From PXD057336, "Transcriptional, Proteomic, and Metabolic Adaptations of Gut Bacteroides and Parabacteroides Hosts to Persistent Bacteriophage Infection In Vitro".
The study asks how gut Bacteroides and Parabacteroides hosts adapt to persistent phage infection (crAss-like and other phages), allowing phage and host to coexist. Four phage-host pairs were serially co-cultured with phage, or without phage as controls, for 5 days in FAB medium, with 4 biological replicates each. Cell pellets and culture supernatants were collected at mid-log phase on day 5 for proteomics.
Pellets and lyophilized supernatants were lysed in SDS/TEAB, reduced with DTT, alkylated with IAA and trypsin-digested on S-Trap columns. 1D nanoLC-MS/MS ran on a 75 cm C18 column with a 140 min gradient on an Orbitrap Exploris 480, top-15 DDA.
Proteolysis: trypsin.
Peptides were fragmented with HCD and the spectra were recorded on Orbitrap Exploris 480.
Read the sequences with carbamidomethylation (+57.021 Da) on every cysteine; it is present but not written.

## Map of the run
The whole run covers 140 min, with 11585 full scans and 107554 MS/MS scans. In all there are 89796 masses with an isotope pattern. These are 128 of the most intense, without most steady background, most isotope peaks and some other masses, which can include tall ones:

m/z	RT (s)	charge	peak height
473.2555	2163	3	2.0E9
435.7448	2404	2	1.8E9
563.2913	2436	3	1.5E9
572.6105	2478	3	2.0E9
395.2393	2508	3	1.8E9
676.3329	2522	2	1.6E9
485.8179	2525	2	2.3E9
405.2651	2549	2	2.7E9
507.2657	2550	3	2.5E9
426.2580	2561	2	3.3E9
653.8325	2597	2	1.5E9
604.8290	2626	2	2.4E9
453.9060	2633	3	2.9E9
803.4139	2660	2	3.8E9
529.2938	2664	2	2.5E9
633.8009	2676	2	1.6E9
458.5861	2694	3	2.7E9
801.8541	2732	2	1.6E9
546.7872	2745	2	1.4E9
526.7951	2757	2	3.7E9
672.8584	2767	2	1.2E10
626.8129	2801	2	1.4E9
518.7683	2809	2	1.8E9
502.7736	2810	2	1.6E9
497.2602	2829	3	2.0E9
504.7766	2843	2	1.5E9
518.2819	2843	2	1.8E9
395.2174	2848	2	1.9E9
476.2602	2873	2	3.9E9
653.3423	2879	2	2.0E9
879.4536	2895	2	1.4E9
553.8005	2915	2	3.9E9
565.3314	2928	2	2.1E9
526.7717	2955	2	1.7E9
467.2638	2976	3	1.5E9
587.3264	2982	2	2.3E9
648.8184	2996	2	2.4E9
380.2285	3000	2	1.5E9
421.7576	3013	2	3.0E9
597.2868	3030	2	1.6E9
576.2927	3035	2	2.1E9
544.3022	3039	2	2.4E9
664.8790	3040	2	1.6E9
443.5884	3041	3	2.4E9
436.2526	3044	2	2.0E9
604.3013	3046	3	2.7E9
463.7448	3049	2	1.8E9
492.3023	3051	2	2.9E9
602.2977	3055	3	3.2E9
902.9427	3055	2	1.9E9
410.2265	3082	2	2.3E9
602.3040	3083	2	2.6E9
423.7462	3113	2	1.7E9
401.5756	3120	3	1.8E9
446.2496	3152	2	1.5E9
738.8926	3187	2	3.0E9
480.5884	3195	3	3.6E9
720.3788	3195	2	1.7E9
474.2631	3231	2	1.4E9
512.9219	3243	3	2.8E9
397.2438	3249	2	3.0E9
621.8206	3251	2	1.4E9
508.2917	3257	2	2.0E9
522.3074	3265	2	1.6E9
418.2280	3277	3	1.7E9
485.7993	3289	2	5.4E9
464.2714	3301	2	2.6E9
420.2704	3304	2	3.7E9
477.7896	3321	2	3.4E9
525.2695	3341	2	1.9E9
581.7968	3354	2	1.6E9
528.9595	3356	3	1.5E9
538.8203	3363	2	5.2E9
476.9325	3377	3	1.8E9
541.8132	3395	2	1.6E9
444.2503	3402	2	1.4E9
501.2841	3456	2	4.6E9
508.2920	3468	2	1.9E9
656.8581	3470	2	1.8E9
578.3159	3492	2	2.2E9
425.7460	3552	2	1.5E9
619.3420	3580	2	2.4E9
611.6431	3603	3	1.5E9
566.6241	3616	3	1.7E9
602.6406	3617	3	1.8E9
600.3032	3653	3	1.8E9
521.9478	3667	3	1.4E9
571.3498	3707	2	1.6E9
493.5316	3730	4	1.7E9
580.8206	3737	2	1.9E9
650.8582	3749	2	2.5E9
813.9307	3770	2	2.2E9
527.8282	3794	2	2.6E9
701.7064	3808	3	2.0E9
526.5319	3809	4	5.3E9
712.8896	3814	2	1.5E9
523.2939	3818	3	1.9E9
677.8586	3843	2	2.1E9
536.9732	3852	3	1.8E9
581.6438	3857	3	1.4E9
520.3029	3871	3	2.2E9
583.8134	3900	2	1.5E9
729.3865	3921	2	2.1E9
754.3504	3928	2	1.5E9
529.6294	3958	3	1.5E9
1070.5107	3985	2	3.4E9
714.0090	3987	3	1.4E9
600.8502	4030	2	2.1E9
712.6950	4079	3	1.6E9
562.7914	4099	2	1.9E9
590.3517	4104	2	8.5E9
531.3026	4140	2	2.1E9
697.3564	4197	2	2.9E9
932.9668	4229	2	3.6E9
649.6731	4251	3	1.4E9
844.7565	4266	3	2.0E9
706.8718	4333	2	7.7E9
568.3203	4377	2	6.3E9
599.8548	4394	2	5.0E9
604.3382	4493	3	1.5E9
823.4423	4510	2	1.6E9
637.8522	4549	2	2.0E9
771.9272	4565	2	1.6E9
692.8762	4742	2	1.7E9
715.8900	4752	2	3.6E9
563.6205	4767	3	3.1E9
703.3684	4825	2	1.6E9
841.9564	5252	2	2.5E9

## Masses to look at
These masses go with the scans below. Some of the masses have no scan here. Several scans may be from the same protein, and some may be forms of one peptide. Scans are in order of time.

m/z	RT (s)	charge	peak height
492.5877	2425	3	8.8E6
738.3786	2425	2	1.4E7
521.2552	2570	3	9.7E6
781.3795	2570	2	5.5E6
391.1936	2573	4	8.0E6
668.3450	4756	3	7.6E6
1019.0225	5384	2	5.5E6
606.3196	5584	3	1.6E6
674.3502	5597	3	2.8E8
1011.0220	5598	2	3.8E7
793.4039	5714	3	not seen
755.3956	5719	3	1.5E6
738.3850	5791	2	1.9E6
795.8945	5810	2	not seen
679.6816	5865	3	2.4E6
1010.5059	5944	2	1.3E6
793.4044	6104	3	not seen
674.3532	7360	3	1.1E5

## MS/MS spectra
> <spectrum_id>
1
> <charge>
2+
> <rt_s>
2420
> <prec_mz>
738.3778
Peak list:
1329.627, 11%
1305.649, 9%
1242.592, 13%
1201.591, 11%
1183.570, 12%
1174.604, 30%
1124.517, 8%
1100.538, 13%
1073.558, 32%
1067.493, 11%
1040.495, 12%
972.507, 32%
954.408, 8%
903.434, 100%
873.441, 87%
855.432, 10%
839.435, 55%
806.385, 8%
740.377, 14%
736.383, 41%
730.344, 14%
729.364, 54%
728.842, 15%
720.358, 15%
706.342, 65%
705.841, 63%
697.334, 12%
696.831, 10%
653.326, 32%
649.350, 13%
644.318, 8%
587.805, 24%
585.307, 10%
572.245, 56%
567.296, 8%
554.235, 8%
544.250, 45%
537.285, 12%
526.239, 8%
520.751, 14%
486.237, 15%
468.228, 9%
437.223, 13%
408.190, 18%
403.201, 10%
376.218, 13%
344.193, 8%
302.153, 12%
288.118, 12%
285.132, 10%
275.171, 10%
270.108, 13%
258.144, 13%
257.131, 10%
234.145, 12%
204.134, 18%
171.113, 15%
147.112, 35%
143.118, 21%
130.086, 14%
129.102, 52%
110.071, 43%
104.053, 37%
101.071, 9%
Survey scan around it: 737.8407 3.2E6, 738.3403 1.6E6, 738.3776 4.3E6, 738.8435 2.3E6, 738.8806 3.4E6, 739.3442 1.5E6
Call: GLMTTVHSTTATQK
Confidence in the match: secure
Explained peaks: y1 (147.11) | y2 (275.17) | y3 (376.22) | y6 (649.35) | y7 (736.38) | y8 (873.44) | y8 2+ (437.22) | y9 (972.51) | y10 (1073.56) | y10 2+ (537.29) | y11 (1174.60) | y11 2+ (587.81) | y12 (1305.65) | y12 2+ (653.33) | b2 (171.11) | b3 (302.15) | b4 (403.20) | b7 (740.38) | b11 (1100.54) | b12 (1201.59) | y1-H2O (129.10) | y1-NH3 (130.09) | y2-NH3 (258.14) | y8-H2O (855.43) | y12-H2O 2+ (644.32) | b5-H2O (486.24) | b6-H2O (585.31) | b12-H2O (1183.57) | a2 (143.12) | imm Q (101.07) | imm M (104.05) | imm H (110.07)

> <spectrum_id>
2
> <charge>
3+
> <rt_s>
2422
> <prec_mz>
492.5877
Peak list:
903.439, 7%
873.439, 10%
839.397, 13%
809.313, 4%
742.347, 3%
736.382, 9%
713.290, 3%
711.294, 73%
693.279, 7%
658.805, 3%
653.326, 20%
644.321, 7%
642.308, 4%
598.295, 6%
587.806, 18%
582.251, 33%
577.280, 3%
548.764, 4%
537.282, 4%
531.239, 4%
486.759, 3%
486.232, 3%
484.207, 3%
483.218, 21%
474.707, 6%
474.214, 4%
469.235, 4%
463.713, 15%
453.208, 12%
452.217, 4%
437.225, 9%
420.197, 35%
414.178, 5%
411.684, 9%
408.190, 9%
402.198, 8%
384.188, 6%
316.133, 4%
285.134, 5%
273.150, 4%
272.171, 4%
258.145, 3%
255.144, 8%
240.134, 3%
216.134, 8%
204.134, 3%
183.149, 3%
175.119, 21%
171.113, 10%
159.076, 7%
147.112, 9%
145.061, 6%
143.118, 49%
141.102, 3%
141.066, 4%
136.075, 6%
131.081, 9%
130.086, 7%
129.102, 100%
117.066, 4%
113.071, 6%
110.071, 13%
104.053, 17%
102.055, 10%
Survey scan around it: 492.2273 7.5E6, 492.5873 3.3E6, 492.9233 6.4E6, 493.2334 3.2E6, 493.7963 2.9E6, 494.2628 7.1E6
The same neutral mass as scan 1, in a different charge state and at about the same time. The peaks in common include scan 1's b2, y1, y7, y8, y8 2+, y10 2+, y11 2+ and y12 2+.
Call: GLMTTVHSTTATQK
Confidence in the match: secure
Explained peaks: y1 (147.11) | y7 (736.38) | y8 (873.44) | y8 2+ (437.23) | y9 2+ (486.76) | y10 2+ (537.28) | y11 2+ (587.81) | y12 2+ (653.33) | b2 (171.11) | y1-H2O (129.10) | y1-NH3 (130.09) | y2-NH3 (258.15) | y12-H2O 2+ (644.32) | a2 (143.12) | internal TATQ (402.20) | imm M (104.05) | imm H (110.07)

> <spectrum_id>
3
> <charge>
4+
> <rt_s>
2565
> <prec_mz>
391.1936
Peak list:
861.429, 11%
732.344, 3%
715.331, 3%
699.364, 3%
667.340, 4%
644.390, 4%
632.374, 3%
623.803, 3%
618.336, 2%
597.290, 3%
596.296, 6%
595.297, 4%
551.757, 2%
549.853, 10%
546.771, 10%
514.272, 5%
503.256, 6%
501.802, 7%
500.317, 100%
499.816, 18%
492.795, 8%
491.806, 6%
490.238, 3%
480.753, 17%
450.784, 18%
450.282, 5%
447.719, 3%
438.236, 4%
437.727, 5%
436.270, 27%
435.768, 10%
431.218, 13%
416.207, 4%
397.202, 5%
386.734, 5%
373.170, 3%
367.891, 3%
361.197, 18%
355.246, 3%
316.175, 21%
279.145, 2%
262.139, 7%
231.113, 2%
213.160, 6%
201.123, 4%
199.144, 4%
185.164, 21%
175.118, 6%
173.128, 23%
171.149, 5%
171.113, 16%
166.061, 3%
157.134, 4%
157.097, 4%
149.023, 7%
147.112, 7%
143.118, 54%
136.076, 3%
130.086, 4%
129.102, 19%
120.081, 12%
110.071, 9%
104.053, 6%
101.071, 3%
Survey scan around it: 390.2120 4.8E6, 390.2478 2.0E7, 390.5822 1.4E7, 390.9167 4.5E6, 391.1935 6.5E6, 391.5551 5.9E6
Call: TVDGPSMKDWRGGR
Confidence in the match: secure
Explained peaks: y1 (175.12) | y5 2+ (316.18) | y8 2+ (503.26) | y9 2+ (546.77) | y10 2+ (595.30) | y10 3+ (397.20) | y11 2+ (623.80) | y11 3+ (416.21) | b2 (201.12) | b4 (373.17) | a2 (173.13) | imm M (104.05)

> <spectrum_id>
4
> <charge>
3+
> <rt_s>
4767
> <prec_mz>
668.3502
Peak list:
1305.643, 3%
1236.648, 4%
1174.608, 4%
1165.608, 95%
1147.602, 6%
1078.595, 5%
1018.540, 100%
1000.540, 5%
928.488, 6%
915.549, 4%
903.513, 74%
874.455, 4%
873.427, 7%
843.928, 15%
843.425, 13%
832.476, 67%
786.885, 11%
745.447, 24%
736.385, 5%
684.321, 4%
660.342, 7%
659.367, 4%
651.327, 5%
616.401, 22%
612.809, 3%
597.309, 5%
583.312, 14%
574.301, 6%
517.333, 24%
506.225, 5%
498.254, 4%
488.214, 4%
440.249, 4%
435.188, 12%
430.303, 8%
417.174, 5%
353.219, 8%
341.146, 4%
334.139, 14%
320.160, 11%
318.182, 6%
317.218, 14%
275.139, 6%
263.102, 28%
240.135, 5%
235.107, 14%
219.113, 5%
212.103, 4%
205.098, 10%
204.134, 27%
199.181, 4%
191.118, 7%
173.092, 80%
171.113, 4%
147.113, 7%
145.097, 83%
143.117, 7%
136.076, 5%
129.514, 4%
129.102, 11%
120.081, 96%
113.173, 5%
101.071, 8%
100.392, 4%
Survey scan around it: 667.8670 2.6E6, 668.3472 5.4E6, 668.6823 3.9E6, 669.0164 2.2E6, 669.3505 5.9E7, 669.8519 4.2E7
Compared with scan 2, the neutral mass is about 527.29 Da heavier. Shared peaks include that scan's y1, y7 and y8.
Call: FGILD[-18.0106]GLMTTVHSTTATQK
Confidence in the match: favoured
Explained peaks: y1 (147.11) | y7 (736.39) | y8 (873.43) | y11 (1174.61) | y12 (1305.64) | y15 2+ (786.89) | y16 2+ (843.43) | y18 2+ (928.49) | b2 (205.10) | b3 (318.18) | y1-H2O (129.10) | imm Q (101.07) | imm F (120.08) | y16 2+ 13C (843.93)

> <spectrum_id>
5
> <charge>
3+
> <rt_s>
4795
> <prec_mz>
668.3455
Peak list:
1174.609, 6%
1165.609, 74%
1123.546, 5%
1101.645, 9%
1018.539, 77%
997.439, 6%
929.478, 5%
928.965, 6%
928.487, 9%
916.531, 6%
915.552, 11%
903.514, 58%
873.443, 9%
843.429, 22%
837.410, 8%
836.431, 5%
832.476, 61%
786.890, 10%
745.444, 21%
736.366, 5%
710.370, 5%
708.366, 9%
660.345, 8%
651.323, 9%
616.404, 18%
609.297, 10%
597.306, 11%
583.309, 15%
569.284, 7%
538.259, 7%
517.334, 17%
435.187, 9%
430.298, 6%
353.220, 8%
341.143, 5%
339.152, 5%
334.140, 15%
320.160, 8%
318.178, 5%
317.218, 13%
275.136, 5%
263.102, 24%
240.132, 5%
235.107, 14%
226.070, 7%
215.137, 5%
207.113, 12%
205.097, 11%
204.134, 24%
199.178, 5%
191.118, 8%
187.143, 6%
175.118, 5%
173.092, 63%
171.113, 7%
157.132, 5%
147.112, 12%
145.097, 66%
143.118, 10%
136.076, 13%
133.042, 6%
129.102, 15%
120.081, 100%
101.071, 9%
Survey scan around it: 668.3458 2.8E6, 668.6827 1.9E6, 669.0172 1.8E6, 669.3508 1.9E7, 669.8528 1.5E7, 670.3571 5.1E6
Call: FGILD[-18.0106]GLMTTVHSTTATQK
Confidence in the match: outside chance
Explained peaks: y1 (147.11) | y8 (873.44) | y11 (1174.61) | y15 2+ (786.89) | y16 2+ (843.43) | y18 2+ (928.49) | b2 (205.10) | b3 (318.18) | b18 2+ (928.97) | y1-H2O (129.10) | imm Q (101.07) | imm F (120.08)

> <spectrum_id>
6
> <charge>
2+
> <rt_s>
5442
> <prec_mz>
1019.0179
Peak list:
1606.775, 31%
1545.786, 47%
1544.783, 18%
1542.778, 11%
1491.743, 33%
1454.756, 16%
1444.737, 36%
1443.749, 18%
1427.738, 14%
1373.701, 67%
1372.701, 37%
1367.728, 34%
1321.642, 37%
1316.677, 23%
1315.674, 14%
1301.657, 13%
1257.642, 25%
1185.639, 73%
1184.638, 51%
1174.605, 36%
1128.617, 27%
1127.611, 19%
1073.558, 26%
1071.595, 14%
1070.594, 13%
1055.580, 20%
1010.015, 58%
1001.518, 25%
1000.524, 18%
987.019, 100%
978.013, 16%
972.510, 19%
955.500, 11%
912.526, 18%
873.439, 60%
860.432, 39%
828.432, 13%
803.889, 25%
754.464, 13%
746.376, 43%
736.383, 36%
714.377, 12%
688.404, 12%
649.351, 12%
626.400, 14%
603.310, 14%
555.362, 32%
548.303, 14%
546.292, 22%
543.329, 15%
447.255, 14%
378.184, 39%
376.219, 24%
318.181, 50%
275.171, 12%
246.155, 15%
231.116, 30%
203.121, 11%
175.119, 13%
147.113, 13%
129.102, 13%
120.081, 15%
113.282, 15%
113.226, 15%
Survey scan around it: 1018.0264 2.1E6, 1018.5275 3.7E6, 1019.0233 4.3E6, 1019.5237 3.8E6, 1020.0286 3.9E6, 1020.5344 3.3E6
Relative to scan 2, the neutral mass is about 561.28 Da heavier. Recurring here: scan 2's y1, y7 and y8.
Call: FGILDGLM[+15.9949]TTVHSTTATQK
Confidence in the match: secure
Explained peaks: y1 (147.11) | y2 (275.17) | y3 (376.22) | y4 (447.26) | y5 (548.30) | y6 (649.35) | y7 (736.38) | y8 (873.44) | y9 (972.51) | y10 (1073.56) | y11 (1174.61) | y12 (1321.64) | y14 (1491.74) | y14 2+ (746.38) | y15 (1606.78) | y15 2+ (803.89) | y16 2+ (860.43) | b3 (318.18) | b5 (546.29) | b6 (603.31) | b12 (1301.66) | y1-H2O (129.10) | y12-CH4SO (1257.64) | y14-CH4SO (1427.74) | y14-CH4SO 2+ (714.38) | y15-CH4SO (1542.78) | y16-CH4SO 2+ (828.43) | prec-CH4SO 2+ (987.02) | prec-H2O 2+ (1010.02) | imm F (120.08)

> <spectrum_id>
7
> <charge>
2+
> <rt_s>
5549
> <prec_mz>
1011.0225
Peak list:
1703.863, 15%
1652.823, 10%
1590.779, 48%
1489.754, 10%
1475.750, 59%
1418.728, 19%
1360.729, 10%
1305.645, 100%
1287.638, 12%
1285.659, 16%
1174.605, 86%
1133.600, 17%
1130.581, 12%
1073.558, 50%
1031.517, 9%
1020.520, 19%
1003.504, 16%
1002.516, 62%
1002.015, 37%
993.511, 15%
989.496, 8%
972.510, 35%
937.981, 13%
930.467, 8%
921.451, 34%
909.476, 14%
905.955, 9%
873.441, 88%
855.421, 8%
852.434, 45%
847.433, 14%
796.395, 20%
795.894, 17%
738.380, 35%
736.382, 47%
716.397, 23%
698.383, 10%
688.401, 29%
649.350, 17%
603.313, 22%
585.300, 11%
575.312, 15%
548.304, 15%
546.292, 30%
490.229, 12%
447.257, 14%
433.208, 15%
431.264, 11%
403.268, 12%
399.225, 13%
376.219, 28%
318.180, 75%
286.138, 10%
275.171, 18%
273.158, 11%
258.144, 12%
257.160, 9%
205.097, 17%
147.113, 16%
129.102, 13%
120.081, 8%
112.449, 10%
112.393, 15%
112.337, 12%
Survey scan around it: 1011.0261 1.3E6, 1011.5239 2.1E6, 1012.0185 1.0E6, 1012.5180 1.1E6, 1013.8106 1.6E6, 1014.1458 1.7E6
Compared with scan 6, the neutral mass is about 15.99 Da lighter. Recurring here: scan 6's y4, y5, y6, y7, y8, y9, y10 and y11. Moved by the same mass, divided by the ion's charge: scan 6's b12 to 1285.66, y12 to 1305.65, y14 to 1475.75, y14 2+ to 738.38, y15 to 1590.78.
Call: FGILDGLMTTVHSTTATQK
Confidence in the match: secure
Explained peaks: y1 (147.11) | y2 (275.17) | y3 (376.22) | y4 (447.26) | y5 (548.30) | y6 (649.35) | y7 (736.38) | y8 (873.44) | y9 (972.51) | y10 (1073.56) | y11 (1174.61) | y12 (1305.65) | y13 (1418.73) | y14 (1475.75) | y14 2+ (738.38) | y15 (1590.78) | y15 2+ (795.89) | y16 (1703.86) | y16 2+ (852.43) | b2 (205.10) | b3 (318.18) | b4 (431.26) | b5 (546.29) | b6 (603.31) | b7 (716.40) | b8 (847.43) | b12 (1285.66) | y1-H2O (129.10) | y2-H2O (257.16) | y2-NH3 (258.14) | y12-H2O (1287.64) | b6-H2O (585.30) | b7-H2O (698.38) | b9-H2O (930.47) | b10-H2O (1031.52) | b11-H2O (1130.58) | a4 (403.27) | a7 (688.40) | prec-H2O 2+ (1002.02) | prec-NH3 2+ (1002.52) | internal LDG (286.14) | internal GILD (399.23) | internal MTTV (433.21) | imm F (120.08) | y15 2+ 13C (796.40)

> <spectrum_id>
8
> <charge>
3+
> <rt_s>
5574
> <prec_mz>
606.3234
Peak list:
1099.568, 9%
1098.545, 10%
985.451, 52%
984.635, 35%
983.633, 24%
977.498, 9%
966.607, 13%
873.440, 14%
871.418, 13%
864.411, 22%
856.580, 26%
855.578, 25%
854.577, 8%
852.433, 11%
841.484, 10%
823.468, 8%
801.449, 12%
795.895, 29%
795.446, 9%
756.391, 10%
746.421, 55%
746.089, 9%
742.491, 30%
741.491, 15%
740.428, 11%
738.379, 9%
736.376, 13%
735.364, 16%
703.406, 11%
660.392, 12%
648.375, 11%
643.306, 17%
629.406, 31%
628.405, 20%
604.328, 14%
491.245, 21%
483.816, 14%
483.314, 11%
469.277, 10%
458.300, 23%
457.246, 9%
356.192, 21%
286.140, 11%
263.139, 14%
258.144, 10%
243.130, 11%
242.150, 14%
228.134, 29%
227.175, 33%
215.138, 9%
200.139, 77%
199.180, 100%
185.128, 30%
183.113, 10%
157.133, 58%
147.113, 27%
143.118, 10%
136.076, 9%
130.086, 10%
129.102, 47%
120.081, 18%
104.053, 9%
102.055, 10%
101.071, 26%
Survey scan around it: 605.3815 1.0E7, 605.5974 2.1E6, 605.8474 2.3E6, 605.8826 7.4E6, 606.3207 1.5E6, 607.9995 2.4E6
Compared with scan 7, the neutral mass is about 204.08 Da lighter. The peaks in common include scan 7's y1, y7, y8, y14 2+, y15 2+ and y16 2+. Shifted by that mass: that scan's b4 to 227.18 (b2 here).
Call: ILDGLMTTVHSTTATQK
Confidence in the match: probable
Explained peaks: y1 (147.11) | y7 (736.38) | y8 (873.44) | y14 2+ (738.38) | y15 2+ (795.90) | y16 2+ (852.43) | b2 (227.18) | y1-H2O (129.10) | y1-NH3 (130.09) | y2-NH3 (258.14) | a2 (199.18) | internal LDG (286.14) | imm Q (101.07) | imm M (104.05)

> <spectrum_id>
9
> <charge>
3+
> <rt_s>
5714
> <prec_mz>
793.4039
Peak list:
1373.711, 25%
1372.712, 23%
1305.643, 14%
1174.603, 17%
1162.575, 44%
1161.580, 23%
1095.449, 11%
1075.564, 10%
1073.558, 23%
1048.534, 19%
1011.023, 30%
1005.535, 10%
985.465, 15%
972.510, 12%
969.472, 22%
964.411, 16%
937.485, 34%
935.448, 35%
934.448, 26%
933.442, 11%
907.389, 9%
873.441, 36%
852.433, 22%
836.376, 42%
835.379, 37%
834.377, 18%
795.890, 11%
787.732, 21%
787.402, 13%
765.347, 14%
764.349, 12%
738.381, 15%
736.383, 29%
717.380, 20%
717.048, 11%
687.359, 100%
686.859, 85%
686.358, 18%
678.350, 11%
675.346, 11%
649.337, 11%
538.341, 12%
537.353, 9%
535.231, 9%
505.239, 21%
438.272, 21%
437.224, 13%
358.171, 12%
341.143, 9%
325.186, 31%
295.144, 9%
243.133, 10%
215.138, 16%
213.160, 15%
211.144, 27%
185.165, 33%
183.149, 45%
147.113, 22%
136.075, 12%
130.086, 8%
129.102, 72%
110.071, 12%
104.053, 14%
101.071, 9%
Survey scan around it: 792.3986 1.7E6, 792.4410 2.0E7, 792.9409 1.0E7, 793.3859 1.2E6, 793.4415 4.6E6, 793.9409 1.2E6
Compared with scan 7, this peptide measures about 357.16 Da heavier. The peaks in common include scan 7's y1, y7, y8, y9, y11, y14 2+, y15 2+ and y16 2+. Shifted by that mass: that scan's b3 to 675.35 (b6 here), b7 to 1073.56 (b10 here).
Call: NDKFGILDGLMTTVHSTTATQK
Confidence in the match: secure
Explained peaks: y1 (147.11) | y7 (736.38) | y8 (873.44) | y8 2+ (437.22) | y9 (972.51) | y11 (1174.60) | y14 2+ (738.38) | y15 2+ (795.89) | y16 2+ (852.43) | y18 2+ (937.49) | y19 2+ (1011.02) | y20 3+ (717.05) | b3 (358.17) | b4 (505.24) | b6 (675.35) | b10 (1073.56) | b12 (1305.64) | y1-H2O (129.10) | y1-NH3 (130.09) | b3-NH3 (341.14) | prec-H2O 3+ (787.40) | prec-NH3 3+ (787.73) | imm Q (101.07) | imm M (104.05) | imm H (110.07) | y20 3+ 13C (717.38)

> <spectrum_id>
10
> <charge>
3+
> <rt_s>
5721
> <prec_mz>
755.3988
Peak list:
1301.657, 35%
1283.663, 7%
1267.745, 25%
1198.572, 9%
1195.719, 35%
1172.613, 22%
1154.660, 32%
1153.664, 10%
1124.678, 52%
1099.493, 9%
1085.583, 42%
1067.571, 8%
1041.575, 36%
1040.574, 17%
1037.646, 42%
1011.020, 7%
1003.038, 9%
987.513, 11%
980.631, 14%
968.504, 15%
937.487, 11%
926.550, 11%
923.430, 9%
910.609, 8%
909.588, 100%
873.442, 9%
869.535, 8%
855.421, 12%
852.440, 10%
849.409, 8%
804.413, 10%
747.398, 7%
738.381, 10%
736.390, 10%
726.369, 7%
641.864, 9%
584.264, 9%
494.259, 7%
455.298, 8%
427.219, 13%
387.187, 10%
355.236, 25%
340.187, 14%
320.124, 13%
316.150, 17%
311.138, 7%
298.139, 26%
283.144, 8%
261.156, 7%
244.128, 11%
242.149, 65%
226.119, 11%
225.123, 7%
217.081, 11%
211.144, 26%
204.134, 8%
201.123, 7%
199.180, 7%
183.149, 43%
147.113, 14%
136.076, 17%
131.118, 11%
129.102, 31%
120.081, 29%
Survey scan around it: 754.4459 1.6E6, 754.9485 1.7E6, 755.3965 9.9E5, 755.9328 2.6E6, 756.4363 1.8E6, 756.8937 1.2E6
Against scan 9, this peptide measures about 114.02 Da lighter. Recurring here: scan 9's y1, y7, y8, y14 2+, y16 2+, y18 2+ and y19 2+.
Call: DKFGILDGLMTTVHSTTATQK
Confidence in the match: favoured
Explained peaks: y1 (147.11) | y7 (736.39) | y8 (873.44) | y14 2+ (738.38) | y16 2+ (852.44) | y18 2+ (937.49) | y19 2+ (1011.02) | b2 (244.13) | y1-H2O (129.10) | y8-H2O (855.42) | b2-H2O (226.12) | imm F (120.08)

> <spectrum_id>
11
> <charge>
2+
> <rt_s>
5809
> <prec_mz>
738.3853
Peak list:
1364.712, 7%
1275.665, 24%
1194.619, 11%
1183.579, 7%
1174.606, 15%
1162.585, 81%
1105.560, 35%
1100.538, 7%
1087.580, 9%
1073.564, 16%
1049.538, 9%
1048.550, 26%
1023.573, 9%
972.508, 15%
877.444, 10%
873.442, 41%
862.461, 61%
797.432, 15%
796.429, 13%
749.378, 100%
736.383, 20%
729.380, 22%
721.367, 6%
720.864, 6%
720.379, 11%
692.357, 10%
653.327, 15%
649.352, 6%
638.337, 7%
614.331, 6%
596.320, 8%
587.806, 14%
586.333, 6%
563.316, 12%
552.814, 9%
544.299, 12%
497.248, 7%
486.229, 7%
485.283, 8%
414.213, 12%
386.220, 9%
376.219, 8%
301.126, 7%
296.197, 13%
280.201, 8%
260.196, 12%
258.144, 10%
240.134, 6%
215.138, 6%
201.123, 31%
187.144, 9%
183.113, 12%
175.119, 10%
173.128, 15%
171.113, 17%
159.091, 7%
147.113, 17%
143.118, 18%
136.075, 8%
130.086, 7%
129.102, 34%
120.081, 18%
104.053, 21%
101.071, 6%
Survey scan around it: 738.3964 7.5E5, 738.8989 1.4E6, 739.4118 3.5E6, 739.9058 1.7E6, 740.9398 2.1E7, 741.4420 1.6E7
The same neutral mass as scan 2, at another charge, but 56 min later. Recurring here: scan 2's b2, y1, y7, y8, y11 2+ and y12 2+.
Call: GLMTTVHSTTATQK
Confidence in the match: probable
Explained peaks: y1 (147.11) | y3 (376.22) | y6 (649.35) | y7 (736.38) | y8 (873.44) | y9 (972.51) | y10 (1073.56) | y11 (1174.61) | y11 2+ (587.81) | y12 2+ (653.33) | b2 (171.11) | b11 (1100.54) | y1-H2O (129.10) | y1-NH3 (130.09) | y2-NH3 (258.14) | b12-H2O (1183.58) | a2 (143.12) | prec-H2O 2+ (729.38) | imm Q (101.07) | imm M (104.05)

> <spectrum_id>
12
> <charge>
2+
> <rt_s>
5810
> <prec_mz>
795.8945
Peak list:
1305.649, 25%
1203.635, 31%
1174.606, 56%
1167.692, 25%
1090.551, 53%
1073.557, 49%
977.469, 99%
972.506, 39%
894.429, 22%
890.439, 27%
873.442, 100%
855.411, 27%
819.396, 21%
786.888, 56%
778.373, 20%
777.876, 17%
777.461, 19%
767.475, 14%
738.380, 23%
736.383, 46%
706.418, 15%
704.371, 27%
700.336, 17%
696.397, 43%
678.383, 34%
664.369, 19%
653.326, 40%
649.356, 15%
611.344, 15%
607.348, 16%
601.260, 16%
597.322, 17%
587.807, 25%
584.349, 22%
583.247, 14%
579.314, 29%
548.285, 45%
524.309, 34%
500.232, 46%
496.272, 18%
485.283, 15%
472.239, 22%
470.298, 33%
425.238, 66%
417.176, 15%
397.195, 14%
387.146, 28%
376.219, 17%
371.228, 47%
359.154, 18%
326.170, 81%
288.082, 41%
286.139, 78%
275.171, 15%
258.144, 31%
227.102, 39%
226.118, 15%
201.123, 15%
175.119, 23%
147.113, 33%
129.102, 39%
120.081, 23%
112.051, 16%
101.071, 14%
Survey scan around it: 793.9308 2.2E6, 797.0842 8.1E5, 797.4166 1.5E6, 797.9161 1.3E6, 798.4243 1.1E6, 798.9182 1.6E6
Compared with scan 11, the neutral mass is about 115.02 Da heavier. The peaks in common include scan 11's y6, y7, y8, y9, y10, y11, y11 2+ and y12 2+. Moved by the same mass: that scan's b2 to 286.14 (b3 here).
Call: DGLMTTVHSTTATQK
Confidence in the match: secure
Explained peaks: y1 (147.11) | y2 (275.17) | y3 (376.22) | y6 (649.36) | y7 (736.38) | y8 (873.44) | y9 (972.51) | y10 (1073.56) | y11 (1174.61) | y11 2+ (587.81) | y12 (1305.65) | y12 2+ (653.33) | y14 2+ (738.38) | b3 (286.14) | b4 (417.18) | y1-H2O (129.10) | b6-H2O (601.26) | b7-H2O (700.34) | a3 (258.14) | prec-H2O 2+ (786.89) | imm Q (101.07)

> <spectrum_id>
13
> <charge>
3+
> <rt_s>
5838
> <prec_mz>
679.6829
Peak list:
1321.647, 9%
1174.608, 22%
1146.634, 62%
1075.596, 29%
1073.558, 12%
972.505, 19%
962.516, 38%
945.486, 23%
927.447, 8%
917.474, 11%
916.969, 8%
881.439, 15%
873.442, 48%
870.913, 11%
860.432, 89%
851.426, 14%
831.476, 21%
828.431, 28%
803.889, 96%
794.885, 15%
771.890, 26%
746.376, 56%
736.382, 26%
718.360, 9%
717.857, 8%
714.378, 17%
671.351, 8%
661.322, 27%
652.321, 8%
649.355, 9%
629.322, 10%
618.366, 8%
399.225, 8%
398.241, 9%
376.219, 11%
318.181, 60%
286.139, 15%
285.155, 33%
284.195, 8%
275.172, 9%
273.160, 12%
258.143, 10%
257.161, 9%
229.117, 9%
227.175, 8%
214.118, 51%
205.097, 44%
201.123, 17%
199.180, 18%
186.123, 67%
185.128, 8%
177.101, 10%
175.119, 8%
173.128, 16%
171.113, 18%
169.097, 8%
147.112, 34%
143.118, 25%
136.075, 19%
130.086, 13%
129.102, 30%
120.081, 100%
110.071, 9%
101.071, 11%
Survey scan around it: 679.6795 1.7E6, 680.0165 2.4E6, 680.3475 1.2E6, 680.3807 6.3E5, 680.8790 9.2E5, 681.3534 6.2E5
Same neutral mass as scan 6, at another charge, but 7 min later. Shared peaks include scan 6's y8, y9, y10, y11, y12, y14 2+, y15 2+ and y16 2+.
Call: FGILDGLM[+15.9949]TTVHSTTATQK
Confidence in the match: secure
Explained peaks: y1 (147.11) | y2 (275.17) | y3 (376.22) | y6 (649.36) | y7 (736.38) | y8 (873.44) | y9 (972.51) | y10 (1073.56) | y11 (1174.61) | y12 (1321.65) | y12 2+ (661.32) | y14 2+ (746.38) | y15 2+ (803.89) | y16 2+ (860.43) | y17 2+ (916.97) | y18 2+ (945.49) | b2 (205.10) | b3 (318.18) | y1-H2O (129.10) | y1-NH3 (130.09) | y2-H2O (257.16) | y2-NH3 (258.14) | y12-CH4SO 2+ (629.32) | y12-H2O 2+ (652.32) | y14-CH4SO 2+ (714.38) | y15-CH4SO 2+ (771.89) | y15-H2O 2+ (794.89) | y16-CH4SO 2+ (828.43) | y16-H2O 2+ (851.43) | a2 (177.10) | internal GI-CO (143.12) | internal GI (171.11) | internal TV-CO (173.13) | internal IL-CO (199.18) | internal TV (201.12) | internal IL (227.18) | internal LD (229.12) | internal GIL (284.20) | internal LDG (286.14) | internal GILD (399.23) | imm Q (101.07) | imm H (110.07) | imm F (120.08) | y17 2+ 13C (917.47)
Further peaks fit a co-eluting peptide: NVALMNVMQLVK (2+, m/z 680.38): b2 (214.12) | b3 (285.16) | b4 (398.24) | y5 (618.37) | y7 (831.48) | y8 (962.52) | y9 (1075.60) | y10 (1146.63)

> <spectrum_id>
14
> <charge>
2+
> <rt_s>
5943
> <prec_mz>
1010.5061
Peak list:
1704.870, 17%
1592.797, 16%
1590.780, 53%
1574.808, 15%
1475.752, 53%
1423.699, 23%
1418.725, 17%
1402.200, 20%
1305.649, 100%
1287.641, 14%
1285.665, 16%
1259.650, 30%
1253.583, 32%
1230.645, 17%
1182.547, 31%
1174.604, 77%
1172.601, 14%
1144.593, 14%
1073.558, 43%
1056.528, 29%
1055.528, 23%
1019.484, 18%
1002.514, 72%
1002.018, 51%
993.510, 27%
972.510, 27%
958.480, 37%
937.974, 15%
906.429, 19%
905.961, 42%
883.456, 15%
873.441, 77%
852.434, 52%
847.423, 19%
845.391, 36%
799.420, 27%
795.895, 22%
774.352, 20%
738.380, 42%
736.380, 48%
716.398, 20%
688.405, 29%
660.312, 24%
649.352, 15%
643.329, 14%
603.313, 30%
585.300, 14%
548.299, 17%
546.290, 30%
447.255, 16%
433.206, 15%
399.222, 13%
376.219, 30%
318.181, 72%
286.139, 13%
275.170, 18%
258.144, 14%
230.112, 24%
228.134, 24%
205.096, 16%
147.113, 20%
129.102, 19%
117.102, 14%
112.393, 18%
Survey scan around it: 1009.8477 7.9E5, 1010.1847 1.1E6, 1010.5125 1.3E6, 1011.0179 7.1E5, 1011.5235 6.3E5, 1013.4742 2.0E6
Call: no peptide assigned

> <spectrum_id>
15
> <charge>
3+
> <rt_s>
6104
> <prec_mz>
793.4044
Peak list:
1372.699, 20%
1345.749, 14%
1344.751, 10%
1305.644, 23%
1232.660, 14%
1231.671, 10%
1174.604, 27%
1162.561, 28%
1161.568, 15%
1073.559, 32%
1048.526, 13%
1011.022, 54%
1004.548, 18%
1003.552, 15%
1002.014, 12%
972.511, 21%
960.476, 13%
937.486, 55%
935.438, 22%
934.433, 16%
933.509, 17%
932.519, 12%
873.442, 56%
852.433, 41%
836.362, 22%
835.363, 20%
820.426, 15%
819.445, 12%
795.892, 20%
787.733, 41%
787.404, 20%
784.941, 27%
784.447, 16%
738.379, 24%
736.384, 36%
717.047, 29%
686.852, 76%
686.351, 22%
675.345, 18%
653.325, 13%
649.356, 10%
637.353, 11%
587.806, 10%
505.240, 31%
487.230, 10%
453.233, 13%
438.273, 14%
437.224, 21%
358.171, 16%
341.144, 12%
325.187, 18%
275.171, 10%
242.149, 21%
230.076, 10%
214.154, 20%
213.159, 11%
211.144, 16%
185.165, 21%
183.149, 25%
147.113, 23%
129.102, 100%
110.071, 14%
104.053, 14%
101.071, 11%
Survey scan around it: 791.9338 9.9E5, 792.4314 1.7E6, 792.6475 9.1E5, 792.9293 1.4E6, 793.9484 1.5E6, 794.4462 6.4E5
Same precursor as scan 9, but 7 min later. Recurring here: scan 9's y9, y11, y14 2+, y15 2+, y16 2+, y18 2+, y19 2+ and y20 3+.
Call: NDKFGILDGLMTTVHSTTATQK
Confidence in the match: secure
Explained peaks: y1 (147.11) | y2 (275.17) | y6 (649.36) | y7 (736.38) | y8 (873.44) | y8 2+ (437.22) | y9 (972.51) | y11 (1174.60) | y11 2+ (587.81) | y14 2+ (738.38) | y15 2+ (795.89) | y16 2+ (852.43) | y18 2+ (937.49) | y19 2+ (1011.02) | y20 3+ (717.05) | b2 (230.08) | b3 (358.17) | b4 (505.24) | b6 (675.35) | b9 (960.48) | b10 (1073.56) | b12 (1305.64) | b12 2+ (653.33) | y1-H2O (129.10) | b3-NH3 (341.14) | b4-H2O (487.23) | prec-H2O 3+ (787.40) | prec-NH3 3+ (787.73) | imm Q (101.07) | imm M (104.05) | imm H (110.07)

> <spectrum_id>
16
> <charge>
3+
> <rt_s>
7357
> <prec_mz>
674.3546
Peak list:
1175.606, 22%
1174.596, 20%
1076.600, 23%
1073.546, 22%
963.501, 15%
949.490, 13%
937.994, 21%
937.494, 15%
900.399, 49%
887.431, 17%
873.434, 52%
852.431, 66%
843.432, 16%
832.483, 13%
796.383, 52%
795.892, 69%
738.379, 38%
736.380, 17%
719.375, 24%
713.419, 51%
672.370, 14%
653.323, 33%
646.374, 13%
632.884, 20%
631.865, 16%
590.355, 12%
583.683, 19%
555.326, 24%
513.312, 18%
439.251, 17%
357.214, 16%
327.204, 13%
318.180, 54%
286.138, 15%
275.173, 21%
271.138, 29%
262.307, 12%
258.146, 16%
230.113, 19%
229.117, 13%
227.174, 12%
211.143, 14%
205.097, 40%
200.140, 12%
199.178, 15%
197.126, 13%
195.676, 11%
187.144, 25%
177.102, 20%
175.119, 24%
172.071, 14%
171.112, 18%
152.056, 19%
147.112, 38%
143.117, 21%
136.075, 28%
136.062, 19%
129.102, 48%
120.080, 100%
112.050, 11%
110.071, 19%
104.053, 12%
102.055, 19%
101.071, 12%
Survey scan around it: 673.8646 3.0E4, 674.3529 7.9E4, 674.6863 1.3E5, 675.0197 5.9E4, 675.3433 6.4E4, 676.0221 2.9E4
The same neutral mass as scan 7, at another charge, but 30 min later. Shared peaks include that scan's y2, y7, y8, y10, y11, y14 2+, y15 2+ and y16 2+.
Call: FGILDGLMTTVHSTTATQK
Confidence in the match: probable
Explained peaks: y1 (147.11) | y2 (275.17) | y7 (736.38) | y8 (873.43) | y10 (1073.55) | y11 (1174.60) | y12 2+ (653.32) | y14 2+ (738.38) | y15 2+ (795.89) | y16 2+ (852.43) | y18 2+ (937.49) | b2 (205.10) | b3 (318.18) | y1-H2O (129.10) | y2-NH3 (258.15) | y16-H2O 2+ (843.43) | a2 (177.10) | internal GI-CO (143.12) | internal GI (171.11) | internal IL-CO (199.18) | internal IL (227.17) | internal LD (229.12) | internal TQ (230.11) | internal LDG (286.14) | imm Q (101.07) | imm M (104.05) | imm H (110.07) | imm F (120.08) | y18 2+ 13C (937.99) | y11 13C (1175.61)

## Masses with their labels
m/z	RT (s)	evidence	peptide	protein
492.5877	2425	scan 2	GLMTTVHSTTATQK	gap
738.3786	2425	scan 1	GLMTTVHSTTATQK	gap
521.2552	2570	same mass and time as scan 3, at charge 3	TVDGPSMKDWRGGR	gap
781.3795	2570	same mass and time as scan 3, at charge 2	TVDGPSMKDWRGGR	gap
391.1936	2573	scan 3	TVDGPSMKDWRGGR	gap
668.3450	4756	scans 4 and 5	FGILD[-18.0106]GLMTTVHSTTATQK (uncertain)	gap, if the peptide is right
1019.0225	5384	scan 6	FGILDGLM[+15.9949]TTVHSTTATQK	gap
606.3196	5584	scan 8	ILDGLMTTVHSTTATQK	gap
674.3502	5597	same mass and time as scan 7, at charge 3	FGILDGLMTTVHSTTATQK	gap
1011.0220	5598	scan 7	FGILDGLMTTVHSTTATQK	gap
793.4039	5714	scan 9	NDKFGILDGLMTTVHSTTATQK	gap
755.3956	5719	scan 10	DKFGILDGLMTTVHSTTATQK (uncertain)	gap, if the peptide is right
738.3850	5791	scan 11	GLMTTVHSTTATQK	gap
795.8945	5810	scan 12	DGLMTTVHSTTATQK	gap
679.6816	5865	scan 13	FGILDGLM[+15.9949]TTVHSTTATQK	gap
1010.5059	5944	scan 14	unassigned	-
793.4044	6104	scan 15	NDKFGILDGLMTTVHSTTATQK	gap
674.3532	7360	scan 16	FGILDGLMTTVHSTTATQK	gap

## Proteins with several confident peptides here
- Scans 1, 2, 3, 6, 7, 8, 9, 11, 12, 13, 15 and 16: 6 peptides of Glyceraldehyde-3-phosphate dehydrogenase (gap, A0A415N8F4, Bacteroides intestinalis). These scans cover residues 165-200 of its 336 residues. Scans 4, 5 and 10 may belong here too.